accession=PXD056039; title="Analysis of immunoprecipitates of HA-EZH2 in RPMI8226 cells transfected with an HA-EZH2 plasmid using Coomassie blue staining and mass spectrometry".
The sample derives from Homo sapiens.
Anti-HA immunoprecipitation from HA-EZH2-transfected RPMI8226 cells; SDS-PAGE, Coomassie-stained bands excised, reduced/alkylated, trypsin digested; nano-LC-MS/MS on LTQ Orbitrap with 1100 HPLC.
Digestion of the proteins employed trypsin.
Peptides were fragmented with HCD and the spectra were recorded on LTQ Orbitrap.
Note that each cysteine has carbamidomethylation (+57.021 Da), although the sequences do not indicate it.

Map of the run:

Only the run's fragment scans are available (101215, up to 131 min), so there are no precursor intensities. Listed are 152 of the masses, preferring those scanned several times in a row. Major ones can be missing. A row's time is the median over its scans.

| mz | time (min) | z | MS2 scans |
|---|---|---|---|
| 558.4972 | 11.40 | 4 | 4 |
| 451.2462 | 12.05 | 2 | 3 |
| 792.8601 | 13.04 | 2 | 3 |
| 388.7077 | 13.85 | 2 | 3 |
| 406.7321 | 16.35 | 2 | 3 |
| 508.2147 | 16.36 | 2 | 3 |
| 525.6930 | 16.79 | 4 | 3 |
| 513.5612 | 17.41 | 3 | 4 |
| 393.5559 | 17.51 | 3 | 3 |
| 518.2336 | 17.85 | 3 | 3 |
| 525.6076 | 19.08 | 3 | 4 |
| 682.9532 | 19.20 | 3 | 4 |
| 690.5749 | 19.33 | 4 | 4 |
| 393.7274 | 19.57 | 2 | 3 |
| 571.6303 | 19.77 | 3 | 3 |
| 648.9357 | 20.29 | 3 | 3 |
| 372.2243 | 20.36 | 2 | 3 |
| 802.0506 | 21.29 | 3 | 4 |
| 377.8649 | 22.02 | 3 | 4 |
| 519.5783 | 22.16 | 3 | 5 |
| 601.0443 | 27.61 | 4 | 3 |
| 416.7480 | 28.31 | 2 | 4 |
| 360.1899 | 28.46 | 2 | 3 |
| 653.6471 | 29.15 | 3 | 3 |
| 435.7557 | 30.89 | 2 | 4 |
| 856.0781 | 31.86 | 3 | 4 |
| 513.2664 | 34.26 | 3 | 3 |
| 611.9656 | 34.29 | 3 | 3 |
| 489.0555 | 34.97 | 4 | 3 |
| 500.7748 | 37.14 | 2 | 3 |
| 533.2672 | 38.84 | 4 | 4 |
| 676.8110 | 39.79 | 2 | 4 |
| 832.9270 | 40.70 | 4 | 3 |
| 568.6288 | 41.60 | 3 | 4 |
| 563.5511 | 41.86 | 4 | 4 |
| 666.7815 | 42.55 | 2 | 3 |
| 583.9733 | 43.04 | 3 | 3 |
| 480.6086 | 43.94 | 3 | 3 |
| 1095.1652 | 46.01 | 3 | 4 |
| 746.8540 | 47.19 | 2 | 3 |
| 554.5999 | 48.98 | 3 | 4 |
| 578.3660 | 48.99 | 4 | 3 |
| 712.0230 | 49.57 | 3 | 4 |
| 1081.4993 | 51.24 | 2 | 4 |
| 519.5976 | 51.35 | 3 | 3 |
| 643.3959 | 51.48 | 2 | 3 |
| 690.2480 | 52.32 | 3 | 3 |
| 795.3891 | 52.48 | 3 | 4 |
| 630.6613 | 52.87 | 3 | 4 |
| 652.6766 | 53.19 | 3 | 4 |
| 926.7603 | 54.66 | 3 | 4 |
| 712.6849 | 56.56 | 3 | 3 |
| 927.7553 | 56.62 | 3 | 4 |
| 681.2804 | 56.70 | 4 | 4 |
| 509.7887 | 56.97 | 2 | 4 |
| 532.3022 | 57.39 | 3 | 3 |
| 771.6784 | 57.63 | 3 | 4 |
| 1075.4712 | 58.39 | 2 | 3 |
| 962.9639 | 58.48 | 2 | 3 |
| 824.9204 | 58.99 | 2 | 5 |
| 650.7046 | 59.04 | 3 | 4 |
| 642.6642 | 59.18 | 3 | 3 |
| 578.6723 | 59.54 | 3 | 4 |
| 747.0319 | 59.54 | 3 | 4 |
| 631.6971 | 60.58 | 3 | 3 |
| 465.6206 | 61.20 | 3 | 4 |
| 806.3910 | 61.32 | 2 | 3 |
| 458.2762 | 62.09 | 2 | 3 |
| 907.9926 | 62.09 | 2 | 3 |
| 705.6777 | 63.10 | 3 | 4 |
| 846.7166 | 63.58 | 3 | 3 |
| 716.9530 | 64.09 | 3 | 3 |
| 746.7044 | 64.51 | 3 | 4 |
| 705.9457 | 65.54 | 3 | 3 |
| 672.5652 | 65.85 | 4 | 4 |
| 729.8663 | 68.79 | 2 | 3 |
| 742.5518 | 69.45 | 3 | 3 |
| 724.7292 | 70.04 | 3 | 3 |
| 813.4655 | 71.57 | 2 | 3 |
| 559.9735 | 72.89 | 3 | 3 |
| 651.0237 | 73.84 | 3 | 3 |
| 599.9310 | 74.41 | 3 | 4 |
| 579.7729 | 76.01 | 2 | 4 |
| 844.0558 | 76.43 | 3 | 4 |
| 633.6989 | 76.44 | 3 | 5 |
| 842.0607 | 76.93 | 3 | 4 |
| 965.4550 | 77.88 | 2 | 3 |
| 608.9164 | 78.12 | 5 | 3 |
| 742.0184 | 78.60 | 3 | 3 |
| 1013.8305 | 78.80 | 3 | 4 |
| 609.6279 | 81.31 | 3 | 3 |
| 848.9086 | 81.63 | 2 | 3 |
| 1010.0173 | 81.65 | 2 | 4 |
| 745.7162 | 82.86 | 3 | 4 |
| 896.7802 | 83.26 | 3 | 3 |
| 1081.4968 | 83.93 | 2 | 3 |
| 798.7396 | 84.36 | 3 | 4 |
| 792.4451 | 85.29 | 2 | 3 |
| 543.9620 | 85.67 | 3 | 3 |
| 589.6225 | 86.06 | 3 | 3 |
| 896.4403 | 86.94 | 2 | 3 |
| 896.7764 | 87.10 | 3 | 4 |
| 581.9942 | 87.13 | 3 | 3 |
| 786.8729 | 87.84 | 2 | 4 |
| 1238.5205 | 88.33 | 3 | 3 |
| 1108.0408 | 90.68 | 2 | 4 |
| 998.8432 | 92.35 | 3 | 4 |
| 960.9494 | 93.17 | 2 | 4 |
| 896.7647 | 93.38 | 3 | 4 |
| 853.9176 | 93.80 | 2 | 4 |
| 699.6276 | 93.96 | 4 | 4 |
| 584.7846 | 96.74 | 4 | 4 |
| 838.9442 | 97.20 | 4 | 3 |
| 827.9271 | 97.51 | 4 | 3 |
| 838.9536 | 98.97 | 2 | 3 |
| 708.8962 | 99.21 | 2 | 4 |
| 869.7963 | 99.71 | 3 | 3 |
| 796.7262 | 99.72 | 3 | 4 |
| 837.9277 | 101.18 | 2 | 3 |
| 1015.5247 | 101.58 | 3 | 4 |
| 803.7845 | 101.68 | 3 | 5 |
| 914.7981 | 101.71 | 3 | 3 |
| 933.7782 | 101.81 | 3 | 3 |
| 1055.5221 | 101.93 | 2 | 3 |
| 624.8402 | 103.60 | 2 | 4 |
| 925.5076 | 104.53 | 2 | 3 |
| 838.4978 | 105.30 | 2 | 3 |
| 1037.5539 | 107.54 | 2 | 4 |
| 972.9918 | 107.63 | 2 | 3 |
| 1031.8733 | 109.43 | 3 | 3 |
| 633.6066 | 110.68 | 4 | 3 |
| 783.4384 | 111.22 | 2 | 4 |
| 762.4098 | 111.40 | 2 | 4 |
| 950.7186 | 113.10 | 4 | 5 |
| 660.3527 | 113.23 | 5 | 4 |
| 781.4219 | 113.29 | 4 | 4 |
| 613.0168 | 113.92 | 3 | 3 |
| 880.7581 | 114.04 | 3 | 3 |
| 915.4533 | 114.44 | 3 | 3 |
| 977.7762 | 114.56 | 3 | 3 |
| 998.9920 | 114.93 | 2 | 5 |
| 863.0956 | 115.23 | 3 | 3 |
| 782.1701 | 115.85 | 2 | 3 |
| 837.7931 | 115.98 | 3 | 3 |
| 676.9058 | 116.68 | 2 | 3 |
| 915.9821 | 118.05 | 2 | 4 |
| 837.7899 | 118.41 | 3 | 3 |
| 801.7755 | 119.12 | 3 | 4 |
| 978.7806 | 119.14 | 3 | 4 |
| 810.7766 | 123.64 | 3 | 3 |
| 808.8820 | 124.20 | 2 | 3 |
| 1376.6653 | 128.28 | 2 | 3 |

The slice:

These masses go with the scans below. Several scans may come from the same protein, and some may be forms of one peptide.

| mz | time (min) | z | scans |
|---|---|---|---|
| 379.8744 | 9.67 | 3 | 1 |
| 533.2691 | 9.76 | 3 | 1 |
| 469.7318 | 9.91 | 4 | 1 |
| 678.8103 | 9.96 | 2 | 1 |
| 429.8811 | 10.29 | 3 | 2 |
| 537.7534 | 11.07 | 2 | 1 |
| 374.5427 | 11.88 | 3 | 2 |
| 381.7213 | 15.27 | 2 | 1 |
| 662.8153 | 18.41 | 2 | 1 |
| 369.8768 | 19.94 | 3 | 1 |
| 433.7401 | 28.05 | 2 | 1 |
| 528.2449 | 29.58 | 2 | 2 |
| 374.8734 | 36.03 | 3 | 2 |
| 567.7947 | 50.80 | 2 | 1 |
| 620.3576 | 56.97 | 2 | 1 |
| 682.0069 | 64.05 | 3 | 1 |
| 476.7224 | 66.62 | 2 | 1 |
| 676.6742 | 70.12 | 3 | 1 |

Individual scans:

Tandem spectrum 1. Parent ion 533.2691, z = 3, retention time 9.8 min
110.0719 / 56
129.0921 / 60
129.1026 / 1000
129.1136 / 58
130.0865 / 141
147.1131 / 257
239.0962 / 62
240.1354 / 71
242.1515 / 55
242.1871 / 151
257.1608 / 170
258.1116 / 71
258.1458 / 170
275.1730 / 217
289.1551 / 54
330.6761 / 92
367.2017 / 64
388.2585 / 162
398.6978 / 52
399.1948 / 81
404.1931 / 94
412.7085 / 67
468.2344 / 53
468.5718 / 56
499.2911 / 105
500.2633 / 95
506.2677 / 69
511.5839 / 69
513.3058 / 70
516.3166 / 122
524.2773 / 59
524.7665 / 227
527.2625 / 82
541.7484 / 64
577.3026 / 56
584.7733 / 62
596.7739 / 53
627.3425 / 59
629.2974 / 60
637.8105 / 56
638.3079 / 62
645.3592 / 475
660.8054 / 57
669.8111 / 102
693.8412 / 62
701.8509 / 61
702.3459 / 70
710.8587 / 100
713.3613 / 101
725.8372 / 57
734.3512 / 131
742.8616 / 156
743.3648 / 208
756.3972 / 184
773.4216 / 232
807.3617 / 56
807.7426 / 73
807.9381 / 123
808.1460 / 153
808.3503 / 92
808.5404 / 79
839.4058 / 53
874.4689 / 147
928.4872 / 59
Best candidate: IKSTM(+15.99)M(+15.99)TQEQIQK
ID confidence: near certain
Competing matches: none in contention
From: Unconventional myosin-VI (MYO6, Q9UM54)
Peak labels: {"y1-H2O": 129.1026, "y5": 645.3592, "y1": 147.1131, "y6": 773.4216, "y2": 275.1730, "y12^2 isotope": 743.3648, "y6-NH3": 756.3972, "y2-H2O": 257.1608, "y2-NH3": 258.1458, "y3": 388.2585, "y12^2": 742.8616, "b2": 242.1871, "y7": 874.4689, "y1-NH3": 130.0865, "y12-NH3^2": 734.3512, "y4": 516.3166, "y4-NH3": 499.2911, "y11-H2O^2": 669.8111, "y12-CH4SO^2": 710.8587, "b7-H2O^2": 404.1931, "precursor-H2O^3": 527.2625, "internal-QE": 258.1116, "b5-CH4SO": 513.3058, "b9^2": 541.7484, "y9^2": 584.7733, "y5-H2O": 627.3425, "b5": 577.3026, "internal-QI": 242.1515, "b5^2": 289.1551, "b10-H2O^2": 596.7739}

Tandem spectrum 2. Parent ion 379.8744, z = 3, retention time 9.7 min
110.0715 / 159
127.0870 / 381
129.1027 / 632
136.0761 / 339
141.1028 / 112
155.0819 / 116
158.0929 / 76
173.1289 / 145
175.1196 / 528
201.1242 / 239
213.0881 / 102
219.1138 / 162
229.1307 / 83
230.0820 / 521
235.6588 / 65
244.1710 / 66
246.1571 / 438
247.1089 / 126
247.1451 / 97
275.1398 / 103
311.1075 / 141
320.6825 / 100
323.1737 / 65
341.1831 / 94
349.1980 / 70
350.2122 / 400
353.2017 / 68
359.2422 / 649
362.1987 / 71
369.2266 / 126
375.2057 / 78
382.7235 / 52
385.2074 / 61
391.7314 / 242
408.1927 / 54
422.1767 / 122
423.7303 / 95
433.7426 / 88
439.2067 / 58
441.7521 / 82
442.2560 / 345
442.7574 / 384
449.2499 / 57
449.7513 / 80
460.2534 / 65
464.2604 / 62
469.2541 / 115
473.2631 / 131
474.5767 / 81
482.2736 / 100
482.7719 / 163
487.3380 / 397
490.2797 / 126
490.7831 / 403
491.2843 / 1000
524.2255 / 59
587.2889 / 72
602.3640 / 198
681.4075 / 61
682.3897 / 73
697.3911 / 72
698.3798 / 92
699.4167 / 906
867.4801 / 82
Best candidate: KYM(+15.99)PDKLAR
ID confidence: near certain
Competing matches: none in contention
From: Unconventional myosin-VI (MYO6, Q9UM54)
Peak labels: {"y6": 699.4167, "y3": 359.2422, "y1": 175.1196, "y2": 246.1571, "y6^2": 350.2122, "y4": 487.3380, "immonium Y": 136.0761, "y7-CH4SO^2": 391.7314, "y5": 602.3640, "b3-NH3": 422.1767, "b2-NH3": 275.1398, "y7^2": 423.7303, "internal-PDK": 341.1831, "y2-NH3": 229.1307, "b3-CH4SO": 375.2057, "y1-NH3": 158.0929, "y6-NH3": 682.3897, "b5-CH4SO": 587.2889, "y4^2": 244.1710, "y4-NH3^2": 235.6588, "y6-H2O": 681.4075, "b3": 439.2067}

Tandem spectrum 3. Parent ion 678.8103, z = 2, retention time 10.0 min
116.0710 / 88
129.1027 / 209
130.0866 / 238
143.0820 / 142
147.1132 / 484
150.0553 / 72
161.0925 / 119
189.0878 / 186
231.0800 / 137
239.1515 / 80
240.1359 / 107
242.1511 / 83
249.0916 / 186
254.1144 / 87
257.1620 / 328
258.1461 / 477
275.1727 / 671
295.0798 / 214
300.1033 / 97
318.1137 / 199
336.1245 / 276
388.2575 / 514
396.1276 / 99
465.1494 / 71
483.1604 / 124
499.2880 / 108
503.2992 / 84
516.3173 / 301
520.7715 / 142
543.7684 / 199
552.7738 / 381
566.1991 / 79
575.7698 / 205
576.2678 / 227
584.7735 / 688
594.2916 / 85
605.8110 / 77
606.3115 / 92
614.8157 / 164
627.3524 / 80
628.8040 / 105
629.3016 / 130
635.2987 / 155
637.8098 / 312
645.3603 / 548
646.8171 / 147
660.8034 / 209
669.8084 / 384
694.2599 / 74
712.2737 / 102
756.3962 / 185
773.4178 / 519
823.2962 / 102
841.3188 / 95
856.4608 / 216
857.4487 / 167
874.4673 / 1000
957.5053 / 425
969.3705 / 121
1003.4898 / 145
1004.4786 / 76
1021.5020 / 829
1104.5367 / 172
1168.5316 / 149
Compared with scan 1, this peptide measures about 241.18 Da lighter. Recurring here: scan 1's y1, y2, y3, y4, y5, y6, y7 and y9^2. Shifted by that mass: scan 1's b5 to 336.1245 (b3 here).
Best candidate: STM(+15.99)M(+15.99)TQEQIQK
ID confidence: near certain
Competing matches: none in contention
From: Unconventional myosin-VI (MYO6, Q9UM54)
Peak labels: {"y7": 874.4673, "y8": 1021.5020, "y9^2": 584.7735, "y2": 275.1727, "y5": 645.3603, "y6": 773.4178, "y3": 388.2575, "y1": 147.1132, "y2-NH3": 258.1461, "y8-CH4SO": 957.5053, "precursor-H2O^2": 669.8084, "y9-CH4SO^2": 552.7738, "y2-H2O": 257.1620, "y4": 516.3173, "b3": 336.1245, "y1-NH3": 130.0866, "y9-H2O^2 isotope": 576.2678, "y7-H2O": 856.4608, "internal-M(+15.99)M(+15.99)": 295.0798, "y1-H2O": 129.1027, "y9-H2O^2": 575.7698, "b3-H2O": 318.1137, "internal-TM(+15.99)": 249.0916, "b2": 189.0878, "y6-NH3": 756.3962, "y9-CH4SO": 1104.5367, "y7-NH3": 857.4487, "y10^2": 635.2987, "y9": 1168.5316, "precursor-CH4SO^2": 646.8171, "y8-H2O": 1003.4898, "internal-TM(+15.99)-H2O": 231.0800, "b4": 483.1604, "b8": 969.3705, "a2": 161.0925, "y4-NH3": 499.2880, "b6": 712.2737, "b7-H2O": 823.2962, "internal-TM(+15.99)M(+15.99)": 396.1276, "b7": 841.3188, "internal-QI": 242.1511, "y5-H2O": 627.3524, "b5-H2O": 566.1991, "y8-NH3": 1004.4786, "b6-H2O": 694.2599, "b4-H2O": 465.1494}

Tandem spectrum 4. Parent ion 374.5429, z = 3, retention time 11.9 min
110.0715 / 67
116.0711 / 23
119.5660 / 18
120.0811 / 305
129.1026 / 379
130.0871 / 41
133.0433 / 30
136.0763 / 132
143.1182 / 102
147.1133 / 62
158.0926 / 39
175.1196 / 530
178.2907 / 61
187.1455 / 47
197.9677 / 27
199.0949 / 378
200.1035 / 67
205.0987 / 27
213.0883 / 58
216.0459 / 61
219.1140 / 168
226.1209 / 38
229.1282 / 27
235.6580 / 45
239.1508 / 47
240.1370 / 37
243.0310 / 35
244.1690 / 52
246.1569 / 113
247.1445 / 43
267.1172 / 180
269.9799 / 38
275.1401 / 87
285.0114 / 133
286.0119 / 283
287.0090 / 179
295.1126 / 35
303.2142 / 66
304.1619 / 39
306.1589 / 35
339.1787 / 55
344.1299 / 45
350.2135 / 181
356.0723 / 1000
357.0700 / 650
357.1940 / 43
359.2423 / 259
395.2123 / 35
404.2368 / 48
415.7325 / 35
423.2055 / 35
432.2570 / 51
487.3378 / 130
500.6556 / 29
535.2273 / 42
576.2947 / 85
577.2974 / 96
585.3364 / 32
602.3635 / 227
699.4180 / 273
Against scan 2, this peptide measures about 15.99 Da lighter. The peaks in common include that scan's y1, y2, y3, y4, y4^2, y5, y6 and y6^2. Shifted by that mass, divided by the ion's charge: scan 2's b3 to 423.2055, y7^2 to 415.7325.
Best candidate: KYMPDKLAR
ID confidence: near certain
Competing matches: none in contention
From: Unconventional myosin-VI (MYO6, Q9UM54)
Peak labels: {"y1": 175.1196, "y6": 699.4180, "y3": 359.2423, "y5": 602.3635, "y6^2": 350.2135, "immonium Y": 136.0763, "y4": 487.3378, "y2": 246.1569, "b2-NH3": 275.1401, "y4^2": 244.1690, "internal-MPD": 344.1299, "y4-NH3^2": 235.6580, "y1-NH3": 158.0926, "y7^2": 415.7325, "b3": 423.2055, "a3": 395.2123, "y5-NH3": 585.3364, "y2-NH3": 229.1282}

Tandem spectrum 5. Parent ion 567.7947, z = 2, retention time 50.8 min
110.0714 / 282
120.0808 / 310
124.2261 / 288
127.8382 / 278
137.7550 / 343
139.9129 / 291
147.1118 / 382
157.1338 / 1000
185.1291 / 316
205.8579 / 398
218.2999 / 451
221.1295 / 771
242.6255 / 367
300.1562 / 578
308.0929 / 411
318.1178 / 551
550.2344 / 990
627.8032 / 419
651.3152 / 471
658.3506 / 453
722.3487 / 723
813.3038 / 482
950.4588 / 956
Best candidate: ALDLADM(+15.99)ITR
ID confidence: very likely
Competing matches: none in contention
From: DNA ligase 3 (LIG3, P49916)
Peak labels: {"a2": 157.1338, "y8": 950.4588, "y6": 722.3487, "b3": 300.1562, "y5": 651.3152, "y6-CH4SO": 658.3506, "b2": 185.1291}

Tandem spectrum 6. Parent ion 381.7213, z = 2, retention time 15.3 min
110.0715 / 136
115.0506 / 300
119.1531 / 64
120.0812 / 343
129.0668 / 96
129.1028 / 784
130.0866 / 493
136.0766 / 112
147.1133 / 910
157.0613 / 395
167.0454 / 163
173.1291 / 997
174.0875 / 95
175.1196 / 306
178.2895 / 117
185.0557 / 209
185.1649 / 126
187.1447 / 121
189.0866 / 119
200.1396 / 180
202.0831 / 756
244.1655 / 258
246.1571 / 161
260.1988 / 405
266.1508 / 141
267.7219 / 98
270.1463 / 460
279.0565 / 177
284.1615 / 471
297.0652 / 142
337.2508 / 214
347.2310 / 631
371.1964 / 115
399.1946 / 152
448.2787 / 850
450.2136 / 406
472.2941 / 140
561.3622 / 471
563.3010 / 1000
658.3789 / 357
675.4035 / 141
Best candidate: SNLTSLK
ID confidence: near certain
Competing matches: none in contention
From: Centrosomal protein of 68 kDa (CEP68, Q76N32)
Peak labels: {"y1": 147.1133, "y4": 448.2787, "y1-H2O": 129.1028, "b2": 202.0831, "y3": 347.2310, "y1-NH3": 130.0866, "y5": 561.3622, "y2": 260.1988, "y6-NH3": 658.3789, "b2-NH3": 185.0557, "y6": 675.4035, "internal-TS": 189.0866, "a2": 174.0875}

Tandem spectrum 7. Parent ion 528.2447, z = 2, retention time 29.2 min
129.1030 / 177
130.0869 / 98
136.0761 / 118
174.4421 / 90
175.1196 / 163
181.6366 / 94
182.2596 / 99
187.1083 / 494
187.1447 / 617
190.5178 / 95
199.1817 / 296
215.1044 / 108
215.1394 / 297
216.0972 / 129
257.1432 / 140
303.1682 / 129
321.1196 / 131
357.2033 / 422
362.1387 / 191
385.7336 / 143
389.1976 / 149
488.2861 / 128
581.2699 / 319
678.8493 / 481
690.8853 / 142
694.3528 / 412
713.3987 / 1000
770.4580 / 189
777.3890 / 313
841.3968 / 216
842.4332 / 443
Best candidate: DVM(+15.99)LENYR
ID confidence: near certain
Competing matches: none in contention
From: Zinc finger protein 624 (ZNF624, Q9P2J8) (or a close relative)
Peak labels: {"a2": 187.1083, "y5": 694.3528, "y4": 581.2699, "y6-CH4SO": 777.3890, "y6": 841.3968, "b3": 362.1387, "y1": 175.1196, "immonium Y": 136.0761, "b2": 215.1044}

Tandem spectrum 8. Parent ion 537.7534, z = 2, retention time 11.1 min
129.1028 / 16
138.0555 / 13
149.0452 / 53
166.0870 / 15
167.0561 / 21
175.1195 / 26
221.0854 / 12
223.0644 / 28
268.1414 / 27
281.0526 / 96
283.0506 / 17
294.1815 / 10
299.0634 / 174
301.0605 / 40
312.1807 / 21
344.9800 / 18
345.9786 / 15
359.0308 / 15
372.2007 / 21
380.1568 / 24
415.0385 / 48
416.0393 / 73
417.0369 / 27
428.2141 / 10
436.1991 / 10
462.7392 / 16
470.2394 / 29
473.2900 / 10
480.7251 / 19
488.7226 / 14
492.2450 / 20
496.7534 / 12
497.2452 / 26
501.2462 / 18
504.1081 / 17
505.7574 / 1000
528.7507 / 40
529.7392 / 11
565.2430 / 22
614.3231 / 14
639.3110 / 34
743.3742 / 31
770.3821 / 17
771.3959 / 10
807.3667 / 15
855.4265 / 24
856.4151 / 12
Best candidate: (-17.03)-QREIEM(+15.99)NR
ID confidence: very likely
Competing matches: none in contention
From: Unconventional myosin-VI (MYO6, Q9UM54)
Peak labels: {"precursor-CH4SO^2": 505.7574, "precursor-H2O^2": 528.7507, "b5": 639.3110, "y6-CH4SO": 743.3742, "b2": 268.1414, "y1": 175.1195, "b3-NH3": 380.1568, "y4": 565.2430, "y3-CH4SO": 372.2007, "y4-CH4SO": 501.2462, "y6": 807.3667, "y5-CH4SO": 614.3231, "y3": 436.1991}

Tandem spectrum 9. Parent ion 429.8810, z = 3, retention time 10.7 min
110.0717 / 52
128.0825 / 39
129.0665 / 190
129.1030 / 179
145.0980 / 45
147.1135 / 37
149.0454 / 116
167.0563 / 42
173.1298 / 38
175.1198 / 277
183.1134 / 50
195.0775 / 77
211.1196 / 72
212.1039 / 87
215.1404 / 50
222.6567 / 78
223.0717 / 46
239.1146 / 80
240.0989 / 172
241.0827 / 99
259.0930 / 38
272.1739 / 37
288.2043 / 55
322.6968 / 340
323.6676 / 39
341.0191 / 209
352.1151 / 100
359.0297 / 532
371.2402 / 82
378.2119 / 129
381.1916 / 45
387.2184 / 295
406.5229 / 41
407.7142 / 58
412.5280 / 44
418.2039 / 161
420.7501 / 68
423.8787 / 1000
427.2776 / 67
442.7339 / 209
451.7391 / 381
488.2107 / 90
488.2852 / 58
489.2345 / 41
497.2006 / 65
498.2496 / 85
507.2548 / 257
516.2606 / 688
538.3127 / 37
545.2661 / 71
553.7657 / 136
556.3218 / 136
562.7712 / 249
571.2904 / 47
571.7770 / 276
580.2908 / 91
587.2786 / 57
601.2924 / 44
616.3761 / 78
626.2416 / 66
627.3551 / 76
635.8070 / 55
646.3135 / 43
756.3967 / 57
Best candidate: QQEEEAERLR
ID confidence: near certain
Competing matches: none in contention
From: Unconventional myosin-VI (MYO6, Q9UM54)
Peak labels: {"precursor-H2O^3": 423.8787, "y8^2": 516.2606, "y7^2": 451.7391, "y5^2": 322.6968, "y6^2": 387.2184, "y1": 175.1198, "y9-NH3^2": 571.7770, "y8-H2O^2": 507.2548, "y7-H2O^2": 442.7339, "b2-NH3": 240.0989, "y4-NH3": 556.3218, "y6-H2O^2": 378.2119, "internal-EE-H2O": 241.0827, "y9^2": 580.2908, "b2-H2O": 239.1146, "y3^2": 222.6567, "y5-NH3": 627.3551, "y3-NH3": 427.2776, "b5-H2O": 626.2416, "b4-H2O": 497.2006, "y6-NH3": 756.3967, "y2": 288.2043, "y9-H2O^2": 571.2904, "internal-EE": 259.0930}

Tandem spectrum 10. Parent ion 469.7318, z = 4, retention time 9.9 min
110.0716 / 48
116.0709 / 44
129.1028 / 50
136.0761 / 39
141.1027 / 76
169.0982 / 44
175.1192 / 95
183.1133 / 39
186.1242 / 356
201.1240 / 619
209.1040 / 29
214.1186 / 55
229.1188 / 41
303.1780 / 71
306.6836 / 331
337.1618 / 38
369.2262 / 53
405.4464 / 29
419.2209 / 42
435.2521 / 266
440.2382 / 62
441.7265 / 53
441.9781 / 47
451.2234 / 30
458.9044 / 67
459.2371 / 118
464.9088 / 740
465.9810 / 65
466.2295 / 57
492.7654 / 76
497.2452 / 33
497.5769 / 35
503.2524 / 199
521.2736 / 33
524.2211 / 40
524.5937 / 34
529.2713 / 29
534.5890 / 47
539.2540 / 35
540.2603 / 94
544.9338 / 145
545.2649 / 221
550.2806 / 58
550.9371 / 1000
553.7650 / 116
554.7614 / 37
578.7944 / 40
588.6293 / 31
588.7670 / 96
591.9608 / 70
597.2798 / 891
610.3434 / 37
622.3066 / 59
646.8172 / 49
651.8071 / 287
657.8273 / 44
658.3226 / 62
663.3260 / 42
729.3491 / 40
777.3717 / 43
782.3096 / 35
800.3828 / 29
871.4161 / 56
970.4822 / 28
Best candidate: AHQPQASDANREPVAER
ID confidence: very likely
Competing matches: none in contention
From: Centrosomal protein of 68 kDa (CEP68, Q76N32)
Peak labels: {"y1": 175.1192, "y11^2": 622.3066, "immonium H": 110.0716, "y12^2": 657.8273, "y10^2": 578.7944, "b3": 337.1618, "y9^2": 521.2736, "b2": 209.1040}

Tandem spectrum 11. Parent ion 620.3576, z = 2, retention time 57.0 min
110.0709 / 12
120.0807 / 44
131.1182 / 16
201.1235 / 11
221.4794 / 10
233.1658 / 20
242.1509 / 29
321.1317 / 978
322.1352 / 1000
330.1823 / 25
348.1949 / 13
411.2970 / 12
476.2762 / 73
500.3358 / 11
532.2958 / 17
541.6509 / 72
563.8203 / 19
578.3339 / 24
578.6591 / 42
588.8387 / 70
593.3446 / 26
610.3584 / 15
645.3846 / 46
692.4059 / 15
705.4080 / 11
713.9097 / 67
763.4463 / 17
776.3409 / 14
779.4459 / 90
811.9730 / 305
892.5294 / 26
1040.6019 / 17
Best candidate: LSFISVGNKFK
ID confidence: very likely
Competing matches: none in contention
From: Unconventional myosin-VI (MYO6, Q9UM54)
Peak labels: {"y7": 779.4459, "immonium F": 120.0807, "y8": 892.5294, "y5": 593.3446, "b3-H2O": 330.1823, "y10^2": 563.8203, "b3": 348.1949, "b2": 201.1235}

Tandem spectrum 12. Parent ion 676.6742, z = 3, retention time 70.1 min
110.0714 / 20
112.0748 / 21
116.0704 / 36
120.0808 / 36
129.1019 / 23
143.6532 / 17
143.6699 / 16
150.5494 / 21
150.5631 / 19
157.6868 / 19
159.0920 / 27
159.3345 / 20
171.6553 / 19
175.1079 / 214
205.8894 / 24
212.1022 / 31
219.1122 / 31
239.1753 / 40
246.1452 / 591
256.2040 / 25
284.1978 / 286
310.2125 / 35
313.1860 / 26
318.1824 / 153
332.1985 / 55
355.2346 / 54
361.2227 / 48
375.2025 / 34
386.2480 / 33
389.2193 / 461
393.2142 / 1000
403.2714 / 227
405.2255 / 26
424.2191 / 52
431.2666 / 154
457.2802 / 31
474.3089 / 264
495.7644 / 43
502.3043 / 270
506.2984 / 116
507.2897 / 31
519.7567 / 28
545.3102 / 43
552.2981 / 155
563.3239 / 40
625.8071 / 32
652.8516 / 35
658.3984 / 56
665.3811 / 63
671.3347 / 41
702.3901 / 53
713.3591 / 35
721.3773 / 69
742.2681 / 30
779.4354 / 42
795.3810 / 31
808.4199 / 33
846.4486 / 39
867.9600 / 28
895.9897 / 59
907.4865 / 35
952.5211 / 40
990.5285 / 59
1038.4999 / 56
Best candidate: (-17.03)-QLAQYHAKDPNNLFMVR
ID confidence: very likely
Competing matches: none in contention
From: 26S proteasome non-ATPase regulatory subunit 2 (PSMD2, Q13200)
Peak labels: {"y4": 552.2981, "y12^2": 721.3773, "y5": 665.3811, "y8": 990.5285, "b9": 1038.4999, "b4": 424.2191, "y8^2": 495.7644, "y6": 779.4354, "immonium F": 120.0808, "y11^2": 652.8516, "b7": 795.3810, "b9^2": 519.7567, "y3": 405.2255, "immonium H": 110.0714}

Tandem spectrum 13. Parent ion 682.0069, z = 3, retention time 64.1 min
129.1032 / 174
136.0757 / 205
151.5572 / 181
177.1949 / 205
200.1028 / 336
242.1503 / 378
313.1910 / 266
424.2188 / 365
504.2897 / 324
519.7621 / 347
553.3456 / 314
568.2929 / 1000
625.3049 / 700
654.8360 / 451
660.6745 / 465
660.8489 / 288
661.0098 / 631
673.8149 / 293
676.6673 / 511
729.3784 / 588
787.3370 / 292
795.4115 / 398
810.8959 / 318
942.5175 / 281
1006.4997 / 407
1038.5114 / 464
Compared with scan 12, this peptide measures about 16.00 Da heavier. The peaks in common include scan 12's b4, b9 and b9^2. Moved by the same mass, divided by the ion's charge: that scan's y4 to 568.2929, y11^2 to 660.8489, y12^2 to 729.3784.
Best candidate: (-17.03)-QLAQYHAKDPNNLFM(+15.99)VR
ID confidence: very likely
Competing matches: none in contention
From: 26S proteasome non-ATPase regulatory subunit 2 (PSMD2, Q13200)
Peak labels: {"y4": 568.2929, "b11^2": 625.3049, "precursor-CH4SO^3 isotope": 661.0098, "y12^2": 729.3784, "precursor-CH4SO^3": 660.6745, "b9": 1038.5114, "y8": 1006.4997, "y6": 795.4115, "b4": 424.2188, "b9^2": 519.7621, "internal-AQ": 200.1028, "y13^2": 810.8959, "b12-NH3^2": 673.8149, "y11^2": 660.8489, "y8-CH4SO": 942.5175, "internal-LAQ": 313.1910, "immonium Y": 136.0757}

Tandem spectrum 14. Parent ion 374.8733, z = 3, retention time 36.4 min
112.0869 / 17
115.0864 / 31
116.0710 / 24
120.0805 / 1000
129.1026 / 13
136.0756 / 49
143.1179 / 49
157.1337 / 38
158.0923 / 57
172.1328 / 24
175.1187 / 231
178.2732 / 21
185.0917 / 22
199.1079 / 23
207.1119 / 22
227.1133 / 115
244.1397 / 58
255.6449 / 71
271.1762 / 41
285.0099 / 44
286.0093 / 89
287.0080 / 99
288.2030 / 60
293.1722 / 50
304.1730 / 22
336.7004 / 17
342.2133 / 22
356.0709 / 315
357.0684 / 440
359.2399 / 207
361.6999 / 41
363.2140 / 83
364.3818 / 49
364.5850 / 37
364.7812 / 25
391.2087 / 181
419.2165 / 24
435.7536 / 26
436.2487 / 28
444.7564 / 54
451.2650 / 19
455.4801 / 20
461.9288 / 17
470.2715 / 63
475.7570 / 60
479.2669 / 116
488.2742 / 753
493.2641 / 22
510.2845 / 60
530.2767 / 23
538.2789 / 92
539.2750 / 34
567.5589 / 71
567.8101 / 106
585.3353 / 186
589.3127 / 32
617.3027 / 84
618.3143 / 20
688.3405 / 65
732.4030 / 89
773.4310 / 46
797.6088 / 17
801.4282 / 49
Best candidate: FSRFPEALR
ID confidence: near certain
Competing matches: none in contention
From: 26S proteasome non-ATPase regulatory subunit 2 (PSMD2, Q13200)
Peak labels: {"immonium F": 120.0805, "y1": 175.1187, "y3": 359.2399, "y5": 585.3353, "b3": 391.2087, "y8-H2O^2": 479.2669, "b4": 538.2789, "y6": 732.4030, "a3": 363.2140, "y4-H2O": 470.2715, "a4": 510.2845, "y2": 288.2030, "internal-SR": 244.1397, "y1-NH3": 158.0923, "y7^2": 444.7564, "y5^2": 293.1722, "y2-NH3": 271.1762, "y7-H2O^2": 435.7536, "y3-NH3": 342.2133, "a2": 207.1119, "immonium R-NH3": 112.0869}

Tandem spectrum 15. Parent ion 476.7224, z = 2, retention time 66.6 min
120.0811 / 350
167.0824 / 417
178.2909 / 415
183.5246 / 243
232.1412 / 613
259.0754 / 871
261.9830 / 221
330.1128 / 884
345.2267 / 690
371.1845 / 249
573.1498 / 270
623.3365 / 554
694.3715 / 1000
Best candidate: (-17.03)-QM(+15.99)AFMLGR
ID confidence: near certain
Competing matches: none in contention
From: 26S proteasome non-ATPase regulatory subunit 2 (PSMD2, Q13200)
Peak labels: {"y6": 694.3715, "b3": 330.1128, "b2": 259.0754, "y3": 345.2267, "y2": 232.1412, "y5": 623.3365, "immonium F": 120.0811}

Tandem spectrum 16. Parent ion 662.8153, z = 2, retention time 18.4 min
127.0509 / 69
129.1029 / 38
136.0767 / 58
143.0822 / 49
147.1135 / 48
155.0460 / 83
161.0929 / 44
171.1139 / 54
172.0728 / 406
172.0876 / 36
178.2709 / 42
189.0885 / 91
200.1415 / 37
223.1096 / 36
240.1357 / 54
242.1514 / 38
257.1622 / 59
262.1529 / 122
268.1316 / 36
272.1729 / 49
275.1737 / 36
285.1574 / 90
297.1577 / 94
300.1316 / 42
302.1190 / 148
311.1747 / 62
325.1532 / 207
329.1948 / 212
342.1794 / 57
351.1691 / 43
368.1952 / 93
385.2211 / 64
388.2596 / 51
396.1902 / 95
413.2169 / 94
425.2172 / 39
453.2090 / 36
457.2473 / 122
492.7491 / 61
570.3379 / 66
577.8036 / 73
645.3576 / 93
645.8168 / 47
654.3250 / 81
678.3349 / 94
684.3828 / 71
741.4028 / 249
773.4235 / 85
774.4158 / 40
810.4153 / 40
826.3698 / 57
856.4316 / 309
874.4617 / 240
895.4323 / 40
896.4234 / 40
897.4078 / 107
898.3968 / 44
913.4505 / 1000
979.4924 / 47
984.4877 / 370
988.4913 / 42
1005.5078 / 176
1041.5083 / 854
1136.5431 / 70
Relative to scan 3, this peptide measures about 31.99 Da lighter. Shared peaks include scan 3's b2, y1, y2, y3, y5, y6 and y7. Moved by the same mass: that scan's y9 to 1136.5431.
Best candidate: STMMTQEQIQK
ID confidence: near certain
Competing matches: none in contention
From: Unconventional myosin-VI (MYO6, Q9UM54)
Peak labels: {"y7": 874.4617, "y8": 1005.5078, "b3-H2O": 302.1190, "y5": 645.3576, "b2": 189.0885, "y6": 773.4235, "y9": 1136.5431, "y2-H2O": 257.1622, "y3": 388.2596, "y1": 147.1135, "a2": 161.0929, "y8-NH3": 988.4913, "y1-H2O": 129.1029, "y2": 275.1737}

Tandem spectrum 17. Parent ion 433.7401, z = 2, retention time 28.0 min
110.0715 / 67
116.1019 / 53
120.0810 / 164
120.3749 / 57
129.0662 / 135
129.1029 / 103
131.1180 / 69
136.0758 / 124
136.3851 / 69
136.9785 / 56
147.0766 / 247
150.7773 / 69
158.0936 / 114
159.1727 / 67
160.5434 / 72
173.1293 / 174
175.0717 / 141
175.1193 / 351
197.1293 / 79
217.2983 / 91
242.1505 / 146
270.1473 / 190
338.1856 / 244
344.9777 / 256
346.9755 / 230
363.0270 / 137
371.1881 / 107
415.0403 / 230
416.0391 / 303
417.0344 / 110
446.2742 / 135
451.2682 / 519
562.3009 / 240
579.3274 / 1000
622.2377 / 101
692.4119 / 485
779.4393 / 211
Best candidate: SSLQLYR
ID confidence: near certain
Competing matches: none in contention
From: Centrosomal protein of 68 kDa (CEP68, Q76N32)
Peak labels: {"y4": 579.3274, "y3": 451.2682, "y5": 692.4119, "y1": 175.1193, "a2": 147.0766, "y2": 338.1856, "y4-NH3": 562.3009, "y6": 779.4393, "b3-H2O": 270.1473, "internal-LQ": 242.1505, "b2": 175.0717, "immonium Y": 136.0758, "y1-NH3": 158.0936}

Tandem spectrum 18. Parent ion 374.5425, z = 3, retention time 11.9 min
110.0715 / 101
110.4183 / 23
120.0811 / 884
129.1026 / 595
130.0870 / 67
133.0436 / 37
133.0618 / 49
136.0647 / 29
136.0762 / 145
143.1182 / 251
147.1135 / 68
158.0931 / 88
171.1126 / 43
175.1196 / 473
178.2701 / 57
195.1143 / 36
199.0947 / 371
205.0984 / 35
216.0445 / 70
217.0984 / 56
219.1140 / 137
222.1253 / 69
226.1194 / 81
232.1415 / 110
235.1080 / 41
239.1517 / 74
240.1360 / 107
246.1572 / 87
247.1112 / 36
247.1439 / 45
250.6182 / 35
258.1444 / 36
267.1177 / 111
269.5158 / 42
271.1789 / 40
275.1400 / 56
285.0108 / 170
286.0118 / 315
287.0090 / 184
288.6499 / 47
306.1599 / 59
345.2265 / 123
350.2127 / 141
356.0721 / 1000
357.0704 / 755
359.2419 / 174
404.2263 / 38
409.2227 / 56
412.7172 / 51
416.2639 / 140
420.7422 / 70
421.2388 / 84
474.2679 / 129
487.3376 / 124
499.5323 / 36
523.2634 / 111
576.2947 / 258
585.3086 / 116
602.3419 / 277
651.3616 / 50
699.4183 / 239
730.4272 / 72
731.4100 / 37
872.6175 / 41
Same precursor as scan 4 and at about the same time. Recurring here: scan 4's y1, y2, y3, y4, y6 and y6^2.
Best candidate: KYMPDKLAR
ID confidence: near certain
Competing matches: none in contention
From: Unconventional myosin-VI (MYO6, Q9UM54)
Peak labels: {"y1": 175.1196, "y6": 699.4183, "y3": 359.2419, "immonium Y": 136.0762, "y6^2": 350.2127, "y4": 487.3376, "y1-NH3": 158.0931, "y2": 246.1572, "b2-NH3": 275.1400}

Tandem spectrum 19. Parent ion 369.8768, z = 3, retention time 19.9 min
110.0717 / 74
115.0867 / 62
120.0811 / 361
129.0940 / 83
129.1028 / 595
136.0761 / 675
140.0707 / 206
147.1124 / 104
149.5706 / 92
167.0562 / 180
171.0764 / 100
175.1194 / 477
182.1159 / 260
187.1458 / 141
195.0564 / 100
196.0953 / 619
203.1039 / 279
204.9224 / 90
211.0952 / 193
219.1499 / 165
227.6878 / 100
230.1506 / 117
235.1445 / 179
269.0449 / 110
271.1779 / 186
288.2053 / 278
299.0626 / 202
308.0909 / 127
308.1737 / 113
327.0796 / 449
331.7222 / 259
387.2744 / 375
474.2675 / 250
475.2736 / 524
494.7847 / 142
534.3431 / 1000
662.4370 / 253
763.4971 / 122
Best candidate: TENTKFVLR
ID confidence: near certain
Competing matches: none in contention
From: Unconventional myosin-VI (MYO6, Q9UM54)
Peak labels: {"y4": 534.3431, "y1": 175.1194, "y3": 387.2744, "immonium F": 120.0811, "a2": 203.1039, "y2": 288.2053, "y5^2": 331.7222, "y5": 662.4370, "y2-NH3": 271.1779, "y8-H2O^2": 494.7847, "y6": 763.4971}

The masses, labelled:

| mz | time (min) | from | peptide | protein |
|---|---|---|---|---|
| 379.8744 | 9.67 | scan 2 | KYM(+15.99)PDKLAR | MYO6 |
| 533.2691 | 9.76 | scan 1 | IKSTM(+15.99)M(+15.99)TQEQIQK | MYO6 |
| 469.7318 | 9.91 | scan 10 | AHQPQASDANREPVAER | CEP68 |
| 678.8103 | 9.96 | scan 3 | STM(+15.99)M(+15.99)TQEQIQK | MYO6 |
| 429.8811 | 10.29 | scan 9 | QQEEEAERLR | MYO6 |
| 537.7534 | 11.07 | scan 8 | (-17.03)-QREIEM(+15.99)NR | MYO6 |
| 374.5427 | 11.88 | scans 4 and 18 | KYMPDKLAR | MYO6 |
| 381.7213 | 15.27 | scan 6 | SNLTSLK | CEP68 |
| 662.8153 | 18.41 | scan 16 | STMMTQEQIQK | MYO6 |
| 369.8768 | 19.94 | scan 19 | TENTKFVLR | MYO6 |
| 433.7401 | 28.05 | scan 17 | SSLQLYR | CEP68 |
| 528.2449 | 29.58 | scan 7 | DVM(+15.99)LENYR | ZNF624 (or a close relative) |
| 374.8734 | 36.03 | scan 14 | FSRFPEALR | PSMD2 |
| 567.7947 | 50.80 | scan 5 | ALDLADM(+15.99)ITR | LIG3 |
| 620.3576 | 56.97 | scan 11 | LSFISVGNKFK | MYO6 |
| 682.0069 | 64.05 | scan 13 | (-17.03)-QLAQYHAKDPNNLFM(+15.99)VR | PSMD2 |
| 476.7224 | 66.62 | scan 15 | (-17.03)-QM(+15.99)AFMLGR | PSMD2 |
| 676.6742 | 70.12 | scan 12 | (-17.03)-QLAQYHAKDPNNLFMVR | PSMD2 |

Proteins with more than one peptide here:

- Scans 1, 2, 3, 4, 8, 9, 11, 16, 18 and 19: 7 peptides of Unconventional myosin-VI (MYO6, Q9UM54). These scans cover residues 158-166, 638-648, 720-728, 885-897, 918-927 and 1168-1175 of its 1294 residues.
- Scans 6, 10 and 17: 3 peptides of Centrosomal protein of 68 kDa (CEP68, Q76N32). These scans cover residues 78-94 and 656-669 of its 757 residues.
- Scans 12, 13, 14 and 15: 3 peptides of 26S proteasome non-ATPase regulatory subunit 2 (PSMD2, Q13200). These scans cover residues 259-267, 293-300 and 747-763 of its 908 residues.